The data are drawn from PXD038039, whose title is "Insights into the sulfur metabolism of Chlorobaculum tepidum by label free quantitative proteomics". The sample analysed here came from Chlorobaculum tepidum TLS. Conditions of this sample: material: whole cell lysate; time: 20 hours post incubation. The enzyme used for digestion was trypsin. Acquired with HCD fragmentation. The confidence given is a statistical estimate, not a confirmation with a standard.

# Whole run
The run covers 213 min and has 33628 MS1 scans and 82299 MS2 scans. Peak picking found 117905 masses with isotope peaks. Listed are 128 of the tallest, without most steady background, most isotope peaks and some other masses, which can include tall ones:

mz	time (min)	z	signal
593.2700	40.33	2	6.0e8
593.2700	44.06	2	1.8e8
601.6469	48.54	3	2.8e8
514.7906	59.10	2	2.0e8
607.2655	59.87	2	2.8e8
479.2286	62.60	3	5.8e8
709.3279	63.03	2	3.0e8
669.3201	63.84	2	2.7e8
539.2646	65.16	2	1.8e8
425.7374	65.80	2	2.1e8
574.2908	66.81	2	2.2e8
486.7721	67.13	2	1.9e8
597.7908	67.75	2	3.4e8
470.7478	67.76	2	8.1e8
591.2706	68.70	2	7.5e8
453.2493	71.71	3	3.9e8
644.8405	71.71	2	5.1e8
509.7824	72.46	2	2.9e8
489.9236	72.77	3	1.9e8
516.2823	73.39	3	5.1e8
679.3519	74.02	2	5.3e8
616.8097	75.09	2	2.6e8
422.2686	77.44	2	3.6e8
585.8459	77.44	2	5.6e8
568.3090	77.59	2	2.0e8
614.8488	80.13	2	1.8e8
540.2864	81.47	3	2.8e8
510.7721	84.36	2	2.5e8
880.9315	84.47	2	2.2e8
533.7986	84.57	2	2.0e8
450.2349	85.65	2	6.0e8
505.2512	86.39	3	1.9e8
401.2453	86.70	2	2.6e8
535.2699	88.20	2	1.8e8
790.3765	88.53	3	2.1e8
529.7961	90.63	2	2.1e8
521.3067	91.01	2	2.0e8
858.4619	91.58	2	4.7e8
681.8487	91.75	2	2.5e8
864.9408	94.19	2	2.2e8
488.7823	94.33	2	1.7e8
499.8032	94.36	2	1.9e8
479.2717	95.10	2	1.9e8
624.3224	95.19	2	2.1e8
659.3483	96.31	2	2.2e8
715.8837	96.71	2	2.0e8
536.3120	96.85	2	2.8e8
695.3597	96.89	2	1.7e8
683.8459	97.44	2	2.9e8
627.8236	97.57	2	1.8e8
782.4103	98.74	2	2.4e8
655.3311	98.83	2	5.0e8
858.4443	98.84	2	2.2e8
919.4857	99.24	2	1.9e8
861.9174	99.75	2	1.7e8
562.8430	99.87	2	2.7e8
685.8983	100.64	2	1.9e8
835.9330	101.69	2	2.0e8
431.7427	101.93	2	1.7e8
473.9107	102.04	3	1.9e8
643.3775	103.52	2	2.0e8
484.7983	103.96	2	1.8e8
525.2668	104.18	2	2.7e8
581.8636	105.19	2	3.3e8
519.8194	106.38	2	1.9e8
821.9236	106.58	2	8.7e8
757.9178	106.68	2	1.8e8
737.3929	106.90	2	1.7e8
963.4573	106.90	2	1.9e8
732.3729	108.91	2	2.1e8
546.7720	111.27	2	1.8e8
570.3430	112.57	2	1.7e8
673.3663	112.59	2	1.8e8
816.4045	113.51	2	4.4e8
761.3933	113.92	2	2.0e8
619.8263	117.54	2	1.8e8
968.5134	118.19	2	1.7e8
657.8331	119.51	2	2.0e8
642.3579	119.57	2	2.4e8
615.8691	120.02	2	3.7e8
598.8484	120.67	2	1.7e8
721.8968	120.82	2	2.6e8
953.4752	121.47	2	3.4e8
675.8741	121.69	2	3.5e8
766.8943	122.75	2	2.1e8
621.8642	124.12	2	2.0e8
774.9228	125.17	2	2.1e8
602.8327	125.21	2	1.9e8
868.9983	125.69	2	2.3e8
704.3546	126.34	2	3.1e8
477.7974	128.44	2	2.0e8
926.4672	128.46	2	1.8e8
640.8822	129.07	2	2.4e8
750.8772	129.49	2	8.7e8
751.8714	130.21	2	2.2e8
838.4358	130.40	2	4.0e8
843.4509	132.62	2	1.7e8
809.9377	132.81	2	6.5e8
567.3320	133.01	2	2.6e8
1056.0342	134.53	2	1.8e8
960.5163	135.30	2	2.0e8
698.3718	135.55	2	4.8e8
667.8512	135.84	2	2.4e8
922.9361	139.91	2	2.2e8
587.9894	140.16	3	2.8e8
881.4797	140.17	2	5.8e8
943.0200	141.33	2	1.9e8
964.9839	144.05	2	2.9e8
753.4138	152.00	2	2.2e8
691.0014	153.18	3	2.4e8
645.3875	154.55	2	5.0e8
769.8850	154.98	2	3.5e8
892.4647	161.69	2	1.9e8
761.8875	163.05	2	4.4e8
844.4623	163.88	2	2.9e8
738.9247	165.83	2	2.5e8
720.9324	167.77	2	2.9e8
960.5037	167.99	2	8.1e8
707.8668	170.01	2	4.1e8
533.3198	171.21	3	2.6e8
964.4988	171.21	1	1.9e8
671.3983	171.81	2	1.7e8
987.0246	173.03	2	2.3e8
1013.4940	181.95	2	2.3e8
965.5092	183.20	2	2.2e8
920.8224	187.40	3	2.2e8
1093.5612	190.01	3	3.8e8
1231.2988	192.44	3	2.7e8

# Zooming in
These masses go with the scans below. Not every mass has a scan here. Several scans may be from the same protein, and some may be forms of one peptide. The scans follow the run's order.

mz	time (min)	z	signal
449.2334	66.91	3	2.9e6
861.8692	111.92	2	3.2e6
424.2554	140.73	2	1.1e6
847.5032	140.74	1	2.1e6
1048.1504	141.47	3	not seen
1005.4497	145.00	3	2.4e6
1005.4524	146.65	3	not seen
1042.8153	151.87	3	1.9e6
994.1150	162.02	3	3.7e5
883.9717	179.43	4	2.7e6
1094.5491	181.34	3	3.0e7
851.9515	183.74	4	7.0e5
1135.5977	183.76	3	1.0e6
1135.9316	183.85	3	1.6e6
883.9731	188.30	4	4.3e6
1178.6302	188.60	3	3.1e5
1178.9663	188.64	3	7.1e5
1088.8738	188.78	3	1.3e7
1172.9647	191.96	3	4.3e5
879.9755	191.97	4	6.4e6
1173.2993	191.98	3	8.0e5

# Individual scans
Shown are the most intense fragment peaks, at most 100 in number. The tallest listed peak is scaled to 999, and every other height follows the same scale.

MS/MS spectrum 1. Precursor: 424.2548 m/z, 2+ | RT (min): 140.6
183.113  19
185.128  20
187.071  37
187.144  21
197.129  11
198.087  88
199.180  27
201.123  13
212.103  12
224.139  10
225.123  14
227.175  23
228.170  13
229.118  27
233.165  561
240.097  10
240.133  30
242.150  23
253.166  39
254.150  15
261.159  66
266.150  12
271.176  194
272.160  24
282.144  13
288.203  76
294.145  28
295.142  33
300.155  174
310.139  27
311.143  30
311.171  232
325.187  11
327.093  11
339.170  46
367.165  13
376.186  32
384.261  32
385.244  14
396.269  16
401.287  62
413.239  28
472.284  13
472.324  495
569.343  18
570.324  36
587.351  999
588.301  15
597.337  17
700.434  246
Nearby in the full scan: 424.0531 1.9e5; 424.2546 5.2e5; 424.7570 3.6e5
Peak labels: 288.20 is y2 | 401.29 is y3 | 472.32 is y4 | 587.35 is y5 | 700.43 is y6 | 261.16 is b2 | 376.19 is b3 | 271.18 is y2-NH3 | 384.26 is y3-NH3 | 569.34 is y5-H2O | 570.32 is y5-NH3 | 233.17 is a2 | 185.13 is internal AI | 187.07 is internal DA | 199.18 is internal II-CO | 201.12 is internal LD-CO | 227.18 is internal II | 229.12 is internal LD | 300.16 is internal LDA | 413.24 is internal LDAI
Sequences that fit:
  FLDAIIR	0.99
From: Aconitate hydratase B (acn, Q8KEY9)

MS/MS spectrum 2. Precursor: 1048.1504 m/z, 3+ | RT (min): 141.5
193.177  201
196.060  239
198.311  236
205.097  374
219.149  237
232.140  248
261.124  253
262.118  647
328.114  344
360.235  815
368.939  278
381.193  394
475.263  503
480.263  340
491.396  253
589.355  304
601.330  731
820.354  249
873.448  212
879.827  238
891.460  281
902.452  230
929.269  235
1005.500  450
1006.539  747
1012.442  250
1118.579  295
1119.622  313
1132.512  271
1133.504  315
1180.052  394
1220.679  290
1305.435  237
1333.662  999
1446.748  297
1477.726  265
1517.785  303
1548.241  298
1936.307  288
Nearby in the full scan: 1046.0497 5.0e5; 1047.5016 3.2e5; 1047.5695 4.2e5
Peak labels: 360.24 is y3 | 475.26 is y4 | 891.46 is y8 | 1005.50 is y9 | 1118.58 is y10 | 1333.66 is y12 | 1446.75 is y13 | 1517.79 is y14 | 1180.05 is y22++ | 205.10 is b2 | 262.12 is b3 | 873.45 is y8-H2O | 328.11 is internal PDD
Sequences that fit:
  GFGFVEM(+15.99)PDDAEANEAISQLNESSLN(+0.98)GRK	0.90
From: RNA-binding protein (CT1904.1, Q4W536)

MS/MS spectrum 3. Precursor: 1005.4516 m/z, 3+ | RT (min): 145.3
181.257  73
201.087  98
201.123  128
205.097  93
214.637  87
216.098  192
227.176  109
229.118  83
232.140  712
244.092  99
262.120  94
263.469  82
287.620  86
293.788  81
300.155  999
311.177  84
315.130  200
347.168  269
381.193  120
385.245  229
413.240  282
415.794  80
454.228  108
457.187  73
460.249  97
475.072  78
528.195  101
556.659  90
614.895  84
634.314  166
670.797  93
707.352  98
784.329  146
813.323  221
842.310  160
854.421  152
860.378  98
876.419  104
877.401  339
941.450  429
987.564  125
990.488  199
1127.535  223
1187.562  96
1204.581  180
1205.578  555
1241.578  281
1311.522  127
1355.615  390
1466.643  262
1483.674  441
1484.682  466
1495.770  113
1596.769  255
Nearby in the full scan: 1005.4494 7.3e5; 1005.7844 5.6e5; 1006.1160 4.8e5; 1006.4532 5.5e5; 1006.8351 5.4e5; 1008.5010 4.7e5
Relative to scan 2, the neutral mass is about 128.10 Da lighter. The peaks in common include that scan's b2 and b3. Shifted by that mass: scan 2's y3 to 232.14 (y2 here), y4 to 347.17 (y3 here), y9 to 877.40 (y8 here), y10 to 990.49 (y9 here), y12 to 1205.58 (y11 here).
Peak labels: 232.14 is y2 | 347.17 is y3 | 460.25 is y4 | 634.31 is y6 | 877.40 is y8 | 990.49 is y9 | 1205.58 is y11 | 205.10 is b2 | 262.12 is b3 | 784.33 is b7 | 1311.52 is b12 | 860.38 is y8-NH3 | 1187.56 is y11-H2O | 315.13 is internal EAN | 528.20 is internal PDDAE
Sequences that fit:
  GFGFVEM(+15.99)PDDAEANEAISQLNESSLN(+0.98)GR	0.90
From: RNA-binding protein (CT1904.1, Q4W536)

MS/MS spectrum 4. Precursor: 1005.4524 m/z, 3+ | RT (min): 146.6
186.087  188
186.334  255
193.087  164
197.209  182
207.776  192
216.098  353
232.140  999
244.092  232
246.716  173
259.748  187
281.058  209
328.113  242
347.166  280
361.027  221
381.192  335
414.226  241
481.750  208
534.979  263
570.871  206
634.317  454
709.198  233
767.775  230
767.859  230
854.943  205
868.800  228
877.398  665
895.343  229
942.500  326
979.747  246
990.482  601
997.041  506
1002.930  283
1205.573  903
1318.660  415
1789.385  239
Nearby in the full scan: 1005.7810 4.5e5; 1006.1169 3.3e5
The same precursor as scan 3. The peaks in common include scan 3's y2, y3, y6, y8, y9 and y11.
Peak labels: 232.14 is y2 | 347.17 is y3 | 634.32 is y6 | 877.40 is y8 | 990.48 is y9 | 1205.57 is y11 | 1318.66 is y12 | 328.11 is internal PDD
Sequences that fit:
  GFGFVEM(+15.99)PDDAEANEAISQLNESSLN(+0.98)GR	0.90
From: RNA-binding protein (CT1904.1, Q4W536)

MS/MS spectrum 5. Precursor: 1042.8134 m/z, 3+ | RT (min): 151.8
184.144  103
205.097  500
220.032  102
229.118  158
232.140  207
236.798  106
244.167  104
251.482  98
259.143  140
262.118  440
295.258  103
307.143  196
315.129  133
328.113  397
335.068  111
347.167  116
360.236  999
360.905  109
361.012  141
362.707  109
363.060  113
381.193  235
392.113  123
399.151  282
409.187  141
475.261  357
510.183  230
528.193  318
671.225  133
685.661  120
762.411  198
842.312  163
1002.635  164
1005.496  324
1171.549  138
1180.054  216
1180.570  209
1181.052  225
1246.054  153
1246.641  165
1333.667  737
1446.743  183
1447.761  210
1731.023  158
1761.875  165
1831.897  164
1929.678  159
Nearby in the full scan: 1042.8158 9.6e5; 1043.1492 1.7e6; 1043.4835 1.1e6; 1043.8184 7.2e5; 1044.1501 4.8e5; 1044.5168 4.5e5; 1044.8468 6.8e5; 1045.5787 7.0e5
Against scan 2, this peptide measures about 16.01 Da lighter. The peaks in common include scan 2's b2, b3, y3, y4, y9, y12, y13 and y22++.
Peak labels: 360.24 is y3 | 475.26 is y4 | 762.41 is y7 | 1005.50 is y9 | 1246.64 is y11 | 1333.67 is y12 | 1446.74 is y13 | 1180.05 is y22++ | 205.10 is b2 | 262.12 is b3 | 409.19 is b4 | 1171.55 is y22-NH3++ | 381.19 is a4 | 229.12 is internal VE | 315.13 is internal EAN | 328.11 is internal PDD | 399.15 is internal PDDA | 528.19 is internal PDDAE
Sequences that fit:
  GFGFVEMPDDAEANEAISQLNESSLN(+0.98)GRK	0.90
From: RNA-binding protein (CT1904.1, Q4W536)

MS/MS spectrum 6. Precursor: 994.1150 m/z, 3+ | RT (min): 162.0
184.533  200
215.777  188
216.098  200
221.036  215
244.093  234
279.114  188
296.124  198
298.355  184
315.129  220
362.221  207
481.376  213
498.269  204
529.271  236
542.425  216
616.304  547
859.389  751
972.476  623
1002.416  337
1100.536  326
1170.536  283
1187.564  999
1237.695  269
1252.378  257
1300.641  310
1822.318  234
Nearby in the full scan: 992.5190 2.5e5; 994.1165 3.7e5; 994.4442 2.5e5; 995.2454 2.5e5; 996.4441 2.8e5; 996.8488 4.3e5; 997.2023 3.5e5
Peak labels: 529.27 is y5 | 616.30 is y6 | 859.39 is y8 | 972.48 is y9 | 1100.54 is y10 | 1187.56 is y11 | 1300.64 is y12 | 1170.54 is y11-NH3 | 216.10 is internal SQ | 244.09 is internal NE | 315.13 is internal EAN
Sequences that fit:
  GFGFVEMPDDAEANEAISQLNESSLN(-17.03)GR	0.35
From: RNA-binding protein (CT1904.1, Q4W536), if the peptide is right

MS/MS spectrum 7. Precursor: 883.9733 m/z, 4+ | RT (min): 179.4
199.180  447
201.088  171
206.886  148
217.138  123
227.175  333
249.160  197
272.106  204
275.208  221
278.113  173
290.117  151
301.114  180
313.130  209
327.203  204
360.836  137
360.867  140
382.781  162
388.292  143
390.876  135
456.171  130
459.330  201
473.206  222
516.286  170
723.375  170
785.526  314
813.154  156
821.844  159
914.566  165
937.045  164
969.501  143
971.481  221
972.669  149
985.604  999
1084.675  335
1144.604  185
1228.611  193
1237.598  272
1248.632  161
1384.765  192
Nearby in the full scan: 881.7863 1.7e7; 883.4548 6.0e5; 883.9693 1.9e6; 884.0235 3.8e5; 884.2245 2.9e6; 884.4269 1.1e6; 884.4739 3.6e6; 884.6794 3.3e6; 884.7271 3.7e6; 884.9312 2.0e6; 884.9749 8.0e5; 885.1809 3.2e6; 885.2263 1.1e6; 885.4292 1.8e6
Peak labels: 275.21 is y2 | 388.29 is y3 | 459.33 is y4 | 785.53 is y8 | 914.57 is y9 | 985.60 is y10 | 1084.68 is y11 | 227.18 is b2 | 516.29 is b5 | 199.18 is a2 | 201.09 is internal AE | 272.11 is internal GTM-H2O | 278.11 is internal YN | 290.12 is internal GTM | 301.11 is internal ADN | 327.20 is internal AAAL | 473.21 is internal PM(+15.99)ID
Sequences that fit:
  ILGTMLGGYNVKPM(+15.99)IDALSSADNAVAEAAALALKK	0.75
  ILGTM(+15.99)LGGYNVKPMIDALSSADNAVAEAAALALKK	0.10
Positional isomers that this scan does not fully resolve.
From: Aconitate hydratase B (acn, Q8KEY9)

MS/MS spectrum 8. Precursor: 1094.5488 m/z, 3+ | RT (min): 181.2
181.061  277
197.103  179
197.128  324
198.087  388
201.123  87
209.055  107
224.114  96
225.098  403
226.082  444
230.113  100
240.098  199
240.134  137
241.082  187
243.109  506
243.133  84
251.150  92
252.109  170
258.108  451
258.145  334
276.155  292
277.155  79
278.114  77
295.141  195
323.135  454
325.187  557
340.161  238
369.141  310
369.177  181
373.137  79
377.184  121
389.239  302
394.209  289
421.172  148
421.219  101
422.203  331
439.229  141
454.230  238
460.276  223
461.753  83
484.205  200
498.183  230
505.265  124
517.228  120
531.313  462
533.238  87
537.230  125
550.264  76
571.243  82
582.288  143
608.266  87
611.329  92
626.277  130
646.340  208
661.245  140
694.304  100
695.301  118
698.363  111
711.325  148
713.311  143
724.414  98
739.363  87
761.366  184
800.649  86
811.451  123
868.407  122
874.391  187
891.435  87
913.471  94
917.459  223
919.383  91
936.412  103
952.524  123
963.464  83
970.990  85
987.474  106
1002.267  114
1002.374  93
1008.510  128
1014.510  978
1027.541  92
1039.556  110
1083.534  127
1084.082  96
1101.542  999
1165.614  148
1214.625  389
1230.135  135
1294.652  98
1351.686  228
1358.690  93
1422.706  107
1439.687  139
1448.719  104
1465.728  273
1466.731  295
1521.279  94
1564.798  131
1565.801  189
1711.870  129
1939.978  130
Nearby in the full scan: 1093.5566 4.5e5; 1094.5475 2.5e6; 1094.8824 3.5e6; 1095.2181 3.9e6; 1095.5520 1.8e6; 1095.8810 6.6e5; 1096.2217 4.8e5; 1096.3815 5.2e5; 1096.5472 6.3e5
Peak labels: 276.16 is y2 | 389.24 is y3 | 460.28 is y4 | 531.31 is y5 | 646.34 is y6 | 761.37 is y7 | 917.46 is y9 | 1014.51 is y10 | 1101.54 is y11 | 1214.63 is y12 | 1351.69 is y13 | 1465.73 is y14 | 1564.80 is y15 | 1711.87 is y16 | 1939.98 is y18 | 243.11 is b2 | 340.16 is b3 | 439.23 is b4 | 258.15 is y2-H2O | 1083.53 is y11-H2O | 225.10 is b2-H2O | 226.08 is b2-NH3 | 323.14 is b3-NH3 | 421.22 is b4-H2O | 422.20 is b4-NH3 | 550.26 is b5-NH3 | 936.41 is b8-NH3 | 1439.69 is b12-H2O | 197.13 is internal PV | 201.12 is internal IS | 224.11 is internal NH-CO | 230.11 is internal QE-CO | 240.10 is internal QE-H2O | 243.13 is internal LE | 251.15 is internal HI | 252.11 is internal NH | 258.11 is internal QE | 277.16 is internal YL | 325.19 is internal PVQ | 369.18 is internal PGVD | 373.14 is internal DDAA | 421.17 is internal QEY | 454.23 is internal PVQE | 484.21 is internal PGVDD | 505.27 is internal YLLD | 582.29 is internal PVQEQ | 711.33 is internal PVQEQE | 1466.73 is y14 iso1 | 1565.80 is y15 iso1
Sequences that fit:
  QNPVQEQEYLLDLFVNHISPGVDDAALEK	0.99
From: Aconitate hydratase B (acn, Q8KEY9)

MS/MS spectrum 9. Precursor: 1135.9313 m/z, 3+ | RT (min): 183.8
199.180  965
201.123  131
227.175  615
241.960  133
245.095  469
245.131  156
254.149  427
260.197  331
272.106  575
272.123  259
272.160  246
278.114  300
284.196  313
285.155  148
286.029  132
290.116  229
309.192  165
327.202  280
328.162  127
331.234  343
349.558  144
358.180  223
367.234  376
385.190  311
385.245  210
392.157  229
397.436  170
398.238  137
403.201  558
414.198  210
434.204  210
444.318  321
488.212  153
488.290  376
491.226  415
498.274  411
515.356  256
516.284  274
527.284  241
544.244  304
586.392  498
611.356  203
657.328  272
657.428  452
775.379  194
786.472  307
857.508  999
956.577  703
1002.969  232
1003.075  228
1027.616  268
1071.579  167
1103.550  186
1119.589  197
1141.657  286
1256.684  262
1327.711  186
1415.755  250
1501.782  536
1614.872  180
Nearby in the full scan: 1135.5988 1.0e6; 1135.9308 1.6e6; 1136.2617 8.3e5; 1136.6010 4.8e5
Peak labels: 260.20 is y2 | 331.23 is y3 | 444.32 is y4 | 515.36 is y5 | 586.39 is y6 | 657.43 is y7 | 786.47 is y8 | 857.51 is y9 | 956.58 is y10 | 1027.62 is y11 | 1141.66 is y12 | 1256.68 is y13 | 1327.71 is y14 | 1501.78 is y16 | 1614.87 is y17 | 227.18 is b2 | 284.20 is b3 | 385.25 is b4 | 516.28 is b5 | 1119.59 is b11 | 367.23 is b4-H2O | 498.27 is b5-H2O | 611.36 is b6-H2O | 199.18 is a2 | 488.29 is a5 | 201.12 is internal LS | 245.10 is internal PM(+15.99) | 245.13 is internal ML | 254.15 is internal LGT-H2O | 272.11 is internal GTM-H2O | 272.12 is internal AEA | 272.16 is internal LGT | 278.11 is internal YN | 285.16 is internal NAV | 290.12 is internal GTM | 327.20 is internal AAAL | 358.18 is internal PM(+15.99)I | 392.16 is internal GGYN | 403.20 is internal LGTM | 434.20 is internal GYNV | 544.24 is internal PM(+15.99)IDA | 657.33 is internal PM(+15.99)IDAL
Sequences that fit:
  ILGTMLGGYNVKPM(+15.99)IDALSSADNAVAEAAALALK at M+1	0.95
From: Aconitate hydratase B (acn, Q8KEY9)

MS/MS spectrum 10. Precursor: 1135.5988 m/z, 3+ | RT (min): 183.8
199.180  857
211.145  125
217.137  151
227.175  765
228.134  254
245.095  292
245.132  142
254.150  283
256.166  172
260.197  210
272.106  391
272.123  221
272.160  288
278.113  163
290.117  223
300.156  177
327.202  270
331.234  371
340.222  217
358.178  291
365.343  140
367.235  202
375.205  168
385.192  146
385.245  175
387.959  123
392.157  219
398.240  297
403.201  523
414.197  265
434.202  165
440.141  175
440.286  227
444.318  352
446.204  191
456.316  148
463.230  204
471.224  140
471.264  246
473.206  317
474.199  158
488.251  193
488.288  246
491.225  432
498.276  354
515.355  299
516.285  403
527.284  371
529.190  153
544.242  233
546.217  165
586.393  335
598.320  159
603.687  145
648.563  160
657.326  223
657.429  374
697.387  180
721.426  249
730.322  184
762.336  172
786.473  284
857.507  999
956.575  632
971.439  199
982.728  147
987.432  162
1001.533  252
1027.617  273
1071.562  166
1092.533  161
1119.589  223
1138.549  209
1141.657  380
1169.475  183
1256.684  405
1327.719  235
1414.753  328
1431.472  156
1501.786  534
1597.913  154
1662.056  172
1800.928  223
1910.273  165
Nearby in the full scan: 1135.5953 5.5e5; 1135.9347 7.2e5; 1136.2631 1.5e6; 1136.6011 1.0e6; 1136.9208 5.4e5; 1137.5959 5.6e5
Peak labels: 260.20 is y2 | 331.23 is y3 | 444.32 is y4 | 515.36 is y5 | 586.39 is y6 | 657.43 is y7 | 786.47 is y8 | 857.51 is y9 | 956.58 is y10 | 1027.62 is y11 | 1141.66 is y12 | 1256.68 is y13 | 1327.72 is y14 | 1414.75 is y15 | 1501.79 is y16 | 1800.93 is y19 | 227.18 is b2 | 385.25 is b4 | 516.29 is b5 | 1119.59 is b11 | 367.24 is b4-H2O | 498.28 is b5-H2O | 199.18 is a2 | 488.29 is a5 | 217.14 is internal ML-CO | 228.13 is internal LGG | 245.10 is internal PM(+15.99) | 245.13 is internal ML | 254.15 is internal LGT-H2O | 256.17 is internal AAL | 272.11 is internal GTM-H2O | 272.12 is internal AEA | 272.16 is internal LGT | 278.11 is internal YN | 290.12 is internal GTM | 300.16 is internal IDA | 327.20 is internal AAAL | 358.18 is internal PM(+15.99)I | 392.16 is internal GGYN | 403.20 is internal LGTM | 434.20 is internal GYNV | 473.21 is internal PM(+15.99)ID | 544.24 is internal PM(+15.99)IDA | 657.33 is internal PM(+15.99)IDAL
Sequences that fit:
  ILGTMLGGYNVKPM(+15.99)IDALSSADNAVAEAAALALK	0.99
From: Aconitate hydratase B (acn, Q8KEY9)

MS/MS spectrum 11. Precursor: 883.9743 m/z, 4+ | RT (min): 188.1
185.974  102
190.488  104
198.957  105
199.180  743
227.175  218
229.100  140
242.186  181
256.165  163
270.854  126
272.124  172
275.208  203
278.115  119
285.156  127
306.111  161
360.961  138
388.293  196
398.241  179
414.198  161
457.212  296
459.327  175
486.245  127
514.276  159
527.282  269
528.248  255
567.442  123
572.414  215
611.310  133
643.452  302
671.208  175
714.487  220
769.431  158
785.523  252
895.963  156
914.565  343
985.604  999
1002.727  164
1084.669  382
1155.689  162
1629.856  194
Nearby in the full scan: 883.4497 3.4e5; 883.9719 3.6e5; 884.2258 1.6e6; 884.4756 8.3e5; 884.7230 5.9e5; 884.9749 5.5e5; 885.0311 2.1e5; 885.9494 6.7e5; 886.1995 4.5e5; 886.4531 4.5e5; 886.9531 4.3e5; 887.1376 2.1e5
Compared with scan 10, this peptide measures about 128.09 Da heavier. Recurring here: scan 10's b2. Moved by the same mass: scan 10's y2 to 388.29 (y3 here), y3 to 459.33 (y4 here), y4 to 572.41 (y5 here), y5 to 643.45 (y6 here), y6 to 714.49 (y7 here).
Peak labels: 275.21 is y2 | 388.29 is y3 | 459.33 is y4 | 572.41 is y5 | 643.45 is y6 | 714.49 is y7 | 785.52 is y8 | 914.57 is y9 | 985.60 is y10 | 1084.67 is y11 | 227.18 is b2 | 895.96 is b17++ | 514.28 is b5-H2O | 199.18 is a2 | 229.10 is internal PM | 242.19 is internal LK | 256.17 is internal AAL | 272.12 is internal AEA | 278.12 is internal YN | 285.16 is internal NAV | 306.11 is internal GTM(+15.99) | 457.21 is internal PMID | 528.25 is internal PMIDA
Sequences that fit:
  ILGTM(+15.99)LGGYNVKPMIDALSSADNAVAEAAALALKK	0.60
  ILGTMLGGYNVKPM(+15.99)IDALSSADNAVAEAAALALKK	0.30
Positional isomers that this scan does not fully resolve.
From: Aconitate hydratase B (acn, Q8KEY9)

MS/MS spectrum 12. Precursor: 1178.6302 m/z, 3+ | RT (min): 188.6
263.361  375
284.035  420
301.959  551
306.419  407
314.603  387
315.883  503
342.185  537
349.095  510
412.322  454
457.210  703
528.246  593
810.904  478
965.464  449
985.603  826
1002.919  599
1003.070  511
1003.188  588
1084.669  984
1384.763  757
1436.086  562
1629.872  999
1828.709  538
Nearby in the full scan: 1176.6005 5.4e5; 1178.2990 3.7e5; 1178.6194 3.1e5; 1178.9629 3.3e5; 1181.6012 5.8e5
Peak labels: 985.60 is y10 | 1084.67 is y11 | 1384.76 is y14 | 1629.87 is y17 | 342.19 is internal PMI | 457.21 is internal PMID | 528.25 is internal PMIDA
Sequences that fit:
  ILGTM(+15.99)LGGYNVKPMIDALSSADNAVAEAAALALKK at M+1	0.35
  ILGTMLGGYNVKPM(+15.99)IDALSSADNAVAEAAALALKK at M+1	0.25
Positional isomers that this scan does not fully resolve.
From: Aconitate hydratase B (acn, Q8KEY9), if the peptide is right

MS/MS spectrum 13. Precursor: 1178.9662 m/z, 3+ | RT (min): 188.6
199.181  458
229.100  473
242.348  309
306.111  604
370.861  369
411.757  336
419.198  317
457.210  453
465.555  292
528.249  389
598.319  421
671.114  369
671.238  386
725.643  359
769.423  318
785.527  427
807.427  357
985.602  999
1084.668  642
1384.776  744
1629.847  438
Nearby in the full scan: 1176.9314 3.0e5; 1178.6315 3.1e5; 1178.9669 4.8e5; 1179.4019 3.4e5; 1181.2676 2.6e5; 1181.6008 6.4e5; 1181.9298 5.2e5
Peak labels: 785.53 is y8 | 985.60 is y10 | 1084.67 is y11 | 1384.78 is y14 | 1629.85 is b33++ | 199.18 is a2 | 306.11 is internal GTM(+15.99) | 419.20 is internal LGTM(+15.99) | 457.21 is internal PMID | 528.25 is internal PMIDA
Sequences that fit:
  ILGTM(+15.99)LGGYNVKPMIDALSSADNAVAEAAALALKK at M+2	0.35
  ILGTMLGGYNVKPM(+15.99)IDALSSADNAVAEAAALALKK at M+2	0.25
Positional isomers that this scan does not fully resolve.
From: Aconitate hydratase B (acn, Q8KEY9), if the peptide is right

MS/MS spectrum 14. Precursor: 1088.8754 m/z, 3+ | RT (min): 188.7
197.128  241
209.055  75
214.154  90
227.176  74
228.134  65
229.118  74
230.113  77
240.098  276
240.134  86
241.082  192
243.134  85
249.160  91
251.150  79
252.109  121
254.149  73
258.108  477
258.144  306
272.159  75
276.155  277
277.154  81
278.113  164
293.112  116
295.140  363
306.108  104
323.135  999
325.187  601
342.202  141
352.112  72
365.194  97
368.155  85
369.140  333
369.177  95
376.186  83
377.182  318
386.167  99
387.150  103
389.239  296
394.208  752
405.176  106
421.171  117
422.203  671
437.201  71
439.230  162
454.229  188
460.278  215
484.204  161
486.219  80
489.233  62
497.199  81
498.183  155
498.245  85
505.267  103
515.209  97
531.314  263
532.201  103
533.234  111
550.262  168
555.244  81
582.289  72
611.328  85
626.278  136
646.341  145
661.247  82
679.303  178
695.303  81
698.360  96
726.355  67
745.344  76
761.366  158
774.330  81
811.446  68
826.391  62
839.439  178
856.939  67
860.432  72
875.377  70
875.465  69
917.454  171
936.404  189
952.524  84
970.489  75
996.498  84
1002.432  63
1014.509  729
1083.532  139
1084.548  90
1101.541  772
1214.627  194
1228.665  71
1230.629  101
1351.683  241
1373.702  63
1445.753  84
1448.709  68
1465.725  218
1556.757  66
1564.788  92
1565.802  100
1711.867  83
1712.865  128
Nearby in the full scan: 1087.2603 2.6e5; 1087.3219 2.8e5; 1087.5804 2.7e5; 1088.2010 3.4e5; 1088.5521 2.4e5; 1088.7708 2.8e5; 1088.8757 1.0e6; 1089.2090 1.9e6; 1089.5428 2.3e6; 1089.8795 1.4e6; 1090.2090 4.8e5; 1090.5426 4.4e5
Compared with scan 8, the neutral mass is about 17.02 Da lighter. The peaks in common include that scan's y9, y10, y11, y12, y13, y14, y15 and y16. Shifted by that mass: scan 8's b3 to 323.14, b4 to 422.20.
Peak labels: 276.16 is y2 | 389.24 is y3 | 460.28 is y4 | 531.31 is y5 | 646.34 is y6 | 761.37 is y7 | 860.43 is y8 | 917.45 is y9 | 1014.51 is y10 | 1101.54 is y11 | 1214.63 is y12 | 1351.68 is y13 | 1465.73 is y14 | 1564.79 is y15 | 1711.87 is y16 | 970.49 is y18++ | 323.14 is b3 | 422.20 is b4 | 550.26 is b5 | 679.30 is b6 | 936.40 is b8 | 258.14 is y2-H2O | 996.50 is y10-H2O | 1083.53 is y11-H2O | 1448.71 is y14-NH3 | 209.06 is b2-NH3 | 306.11 is b3-NH3 | 405.18 is b4-NH3 | 533.23 is b5-NH3 | 295.14 is a3 | 394.21 is a4 | 197.13 is internal PV | 227.18 is internal LL | 228.13 is internal VQ | 229.12 is internal LD | 230.11 is internal QE-CO | 240.10 is internal QE-H2O | 243.13 is internal LE | 249.16 is internal YL-CO | 251.15 is internal HI | 252.11 is internal NH | 254.15 is internal PGV | 258.11 is internal QE | 277.15 is internal YL | 293.11 is internal EY | 325.19 is internal PVQ | 342.20 is internal LLD | 365.19 is internal NHI | 368.16 is internal QEQ-H2O | 369.14 is internal EQE-H2O | 369.18 is internal PGVD | 376.19 is internal DLF | 386.17 is internal QEQ | 387.15 is internal EQE | 421.17 is internal QEY | 439.23 is internal NPVQ | 454.23 is internal PVQE | 484.20 is internal PGVDD | 498.25 is internal FVNH | 505.27 is internal YLLD | 515.21 is internal QEQE | 555.24 is internal PGVDDA | 582.29 is internal PVQEQ | 1565.80 is y15 iso1 | 1712.87 is y16 iso1
Sequences that fit:
  (-17.03)-QNPVQEQEYLLDLFVNHISPGVDDAALEK	0.99
From: Aconitate hydratase B (acn, Q8KEY9)

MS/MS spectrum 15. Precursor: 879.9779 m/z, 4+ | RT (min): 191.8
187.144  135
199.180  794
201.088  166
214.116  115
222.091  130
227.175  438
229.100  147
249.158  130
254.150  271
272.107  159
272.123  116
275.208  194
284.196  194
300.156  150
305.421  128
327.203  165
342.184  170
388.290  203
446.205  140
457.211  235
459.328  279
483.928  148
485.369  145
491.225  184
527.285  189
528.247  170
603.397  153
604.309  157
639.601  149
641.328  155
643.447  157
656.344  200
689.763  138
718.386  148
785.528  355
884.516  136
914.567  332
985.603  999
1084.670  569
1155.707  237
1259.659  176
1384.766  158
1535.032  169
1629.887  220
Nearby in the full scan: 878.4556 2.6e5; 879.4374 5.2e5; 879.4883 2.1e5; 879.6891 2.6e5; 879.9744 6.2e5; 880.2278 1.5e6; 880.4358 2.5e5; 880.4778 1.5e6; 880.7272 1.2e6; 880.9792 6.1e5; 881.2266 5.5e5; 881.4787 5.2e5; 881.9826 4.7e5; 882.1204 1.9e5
Peak labels: 275.21 is y2 | 388.29 is y3 | 459.33 is y4 | 643.45 is y6 | 785.53 is y8 | 914.57 is y9 | 985.60 is y10 | 1084.67 is y11 | 1155.71 is y12 | 1384.77 is y14 | 1629.89 is y17 | 227.18 is b2 | 284.20 is b3 | 199.18 is a2 | 201.09 is internal AE | 214.12 is internal NV | 229.10 is internal PM | 272.12 is internal AEA | 300.16 is internal IDA | 327.20 is internal AAAL | 342.18 is internal PMI | 457.21 is internal PMID | 528.25 is internal PMIDA | 641.33 is internal PMIDAL
Sequences that fit:
  ILGTMLGGYNVKPMIDALSSADNAVAEAAALALKK	0.90
From: Aconitate hydratase B (acn, Q8KEY9)

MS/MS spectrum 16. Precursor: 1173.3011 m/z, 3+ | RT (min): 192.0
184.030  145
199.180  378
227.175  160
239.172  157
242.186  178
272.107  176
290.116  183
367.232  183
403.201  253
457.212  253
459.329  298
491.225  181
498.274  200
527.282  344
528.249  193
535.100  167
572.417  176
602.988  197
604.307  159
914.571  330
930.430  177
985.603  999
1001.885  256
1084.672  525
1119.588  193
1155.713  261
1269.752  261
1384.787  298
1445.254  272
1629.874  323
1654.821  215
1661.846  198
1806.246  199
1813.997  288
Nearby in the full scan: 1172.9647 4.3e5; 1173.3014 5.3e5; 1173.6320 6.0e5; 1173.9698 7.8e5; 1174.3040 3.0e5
Peak labels: 459.33 is y4 | 572.42 is y5 | 914.57 is y9 | 985.60 is y10 | 1084.67 is y11 | 1155.71 is y12 | 1269.75 is y13 | 1384.79 is y14 | 1629.87 is y17 | 1814.00 is y19 | 227.18 is b2 | 1119.59 is b11 | 367.23 is b4-H2O | 498.27 is b5-H2O | 199.18 is a2 | 242.19 is internal LK | 272.11 is internal GTM-H2O | 290.12 is internal GTM | 403.20 is internal LGTM | 457.21 is internal PMID | 528.25 is internal PMIDA
Sequences that fit:
  ILGTMLGGYNVKPMIDALSSADNAVAEAAALALKK at M+1	0.90
From: Aconitate hydratase B (acn, Q8KEY9)

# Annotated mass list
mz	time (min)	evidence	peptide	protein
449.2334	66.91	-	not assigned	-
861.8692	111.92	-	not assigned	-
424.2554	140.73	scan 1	FLDAIIR	acn
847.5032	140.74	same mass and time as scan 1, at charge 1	FLDAIIR	acn
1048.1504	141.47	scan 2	GFGFVEM(+15.99)PDDAEANEAISQLNESSLN(+0.98)GRK	RNA-binding protein (Q4W536)
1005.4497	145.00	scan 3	GFGFVEM(+15.99)PDDAEANEAISQLNESSLN(+0.98)GR	RNA-binding protein (Q4W536)
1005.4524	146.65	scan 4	GFGFVEM(+15.99)PDDAEANEAISQLNESSLN(+0.98)GR	RNA-binding protein (Q4W536)
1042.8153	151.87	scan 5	GFGFVEMPDDAEANEAISQLNESSLN(+0.98)GRK	RNA-binding protein (Q4W536)
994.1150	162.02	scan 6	GFGFVEMPDDAEANEAISQLNESSLN(-17.03)GR (only a guess)	RNA-binding protein (Q4W536), if the peptide is right
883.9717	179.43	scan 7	ILGTMLGGYNVKPM(+15.99)IDALSSADNAVAEAAALALKK (site uncertain)	acn
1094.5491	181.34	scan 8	QNPVQEQEYLLDLFVNHISPGVDDAALEK	acn
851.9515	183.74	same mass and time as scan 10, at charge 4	ILGTMLGGYNVKPM(+15.99)IDALSSADNAVAEAAALALK	acn
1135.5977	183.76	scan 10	ILGTMLGGYNVKPM(+15.99)IDALSSADNAVAEAAALALK	acn
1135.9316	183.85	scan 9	ILGTMLGGYNVKPM(+15.99)IDALSSADNAVAEAAALALK at M+1	acn
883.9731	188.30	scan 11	ILGTM(+15.99)LGGYNVKPMIDALSSADNAVAEAAALALKK (site uncertain)	acn
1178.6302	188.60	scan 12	ILGTM(+15.99)LGGYNVKPMIDALSSADNAVAEAAALALKK at M+1 (only a guess)	acn, if the peptide is right
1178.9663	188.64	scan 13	ILGTM(+15.99)LGGYNVKPMIDALSSADNAVAEAAALALKK at M+2 (only a guess)	acn, if the peptide is right
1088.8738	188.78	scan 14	(-17.03)-QNPVQEQEYLLDLFVNHISPGVDDAALEK	acn
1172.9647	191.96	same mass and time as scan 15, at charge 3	ILGTMLGGYNVKPMIDALSSADNAVAEAAALALKK	acn
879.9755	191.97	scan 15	ILGTMLGGYNVKPMIDALSSADNAVAEAAALALKK	acn
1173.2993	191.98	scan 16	ILGTMLGGYNVKPMIDALSSADNAVAEAAALALKK at M+1	acn

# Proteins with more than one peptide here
- Scans 1, 7, 8, 9, 10, 11, 14, 15 and 16: 4 peptides of Aconitate hydratase B (acn, Q8KEY9). These scans cover residues 38-66, 69-75 and 91-125 of its 854 residues. Scans 12 and 13 may belong here too.
- Scans 2, 3, 4 and 5: 2 peptides of RNA-binding protein (CT1904.1, Q4W536). These scans cover residues 43-71 of its 90 residues. Scan 6 may belong here too.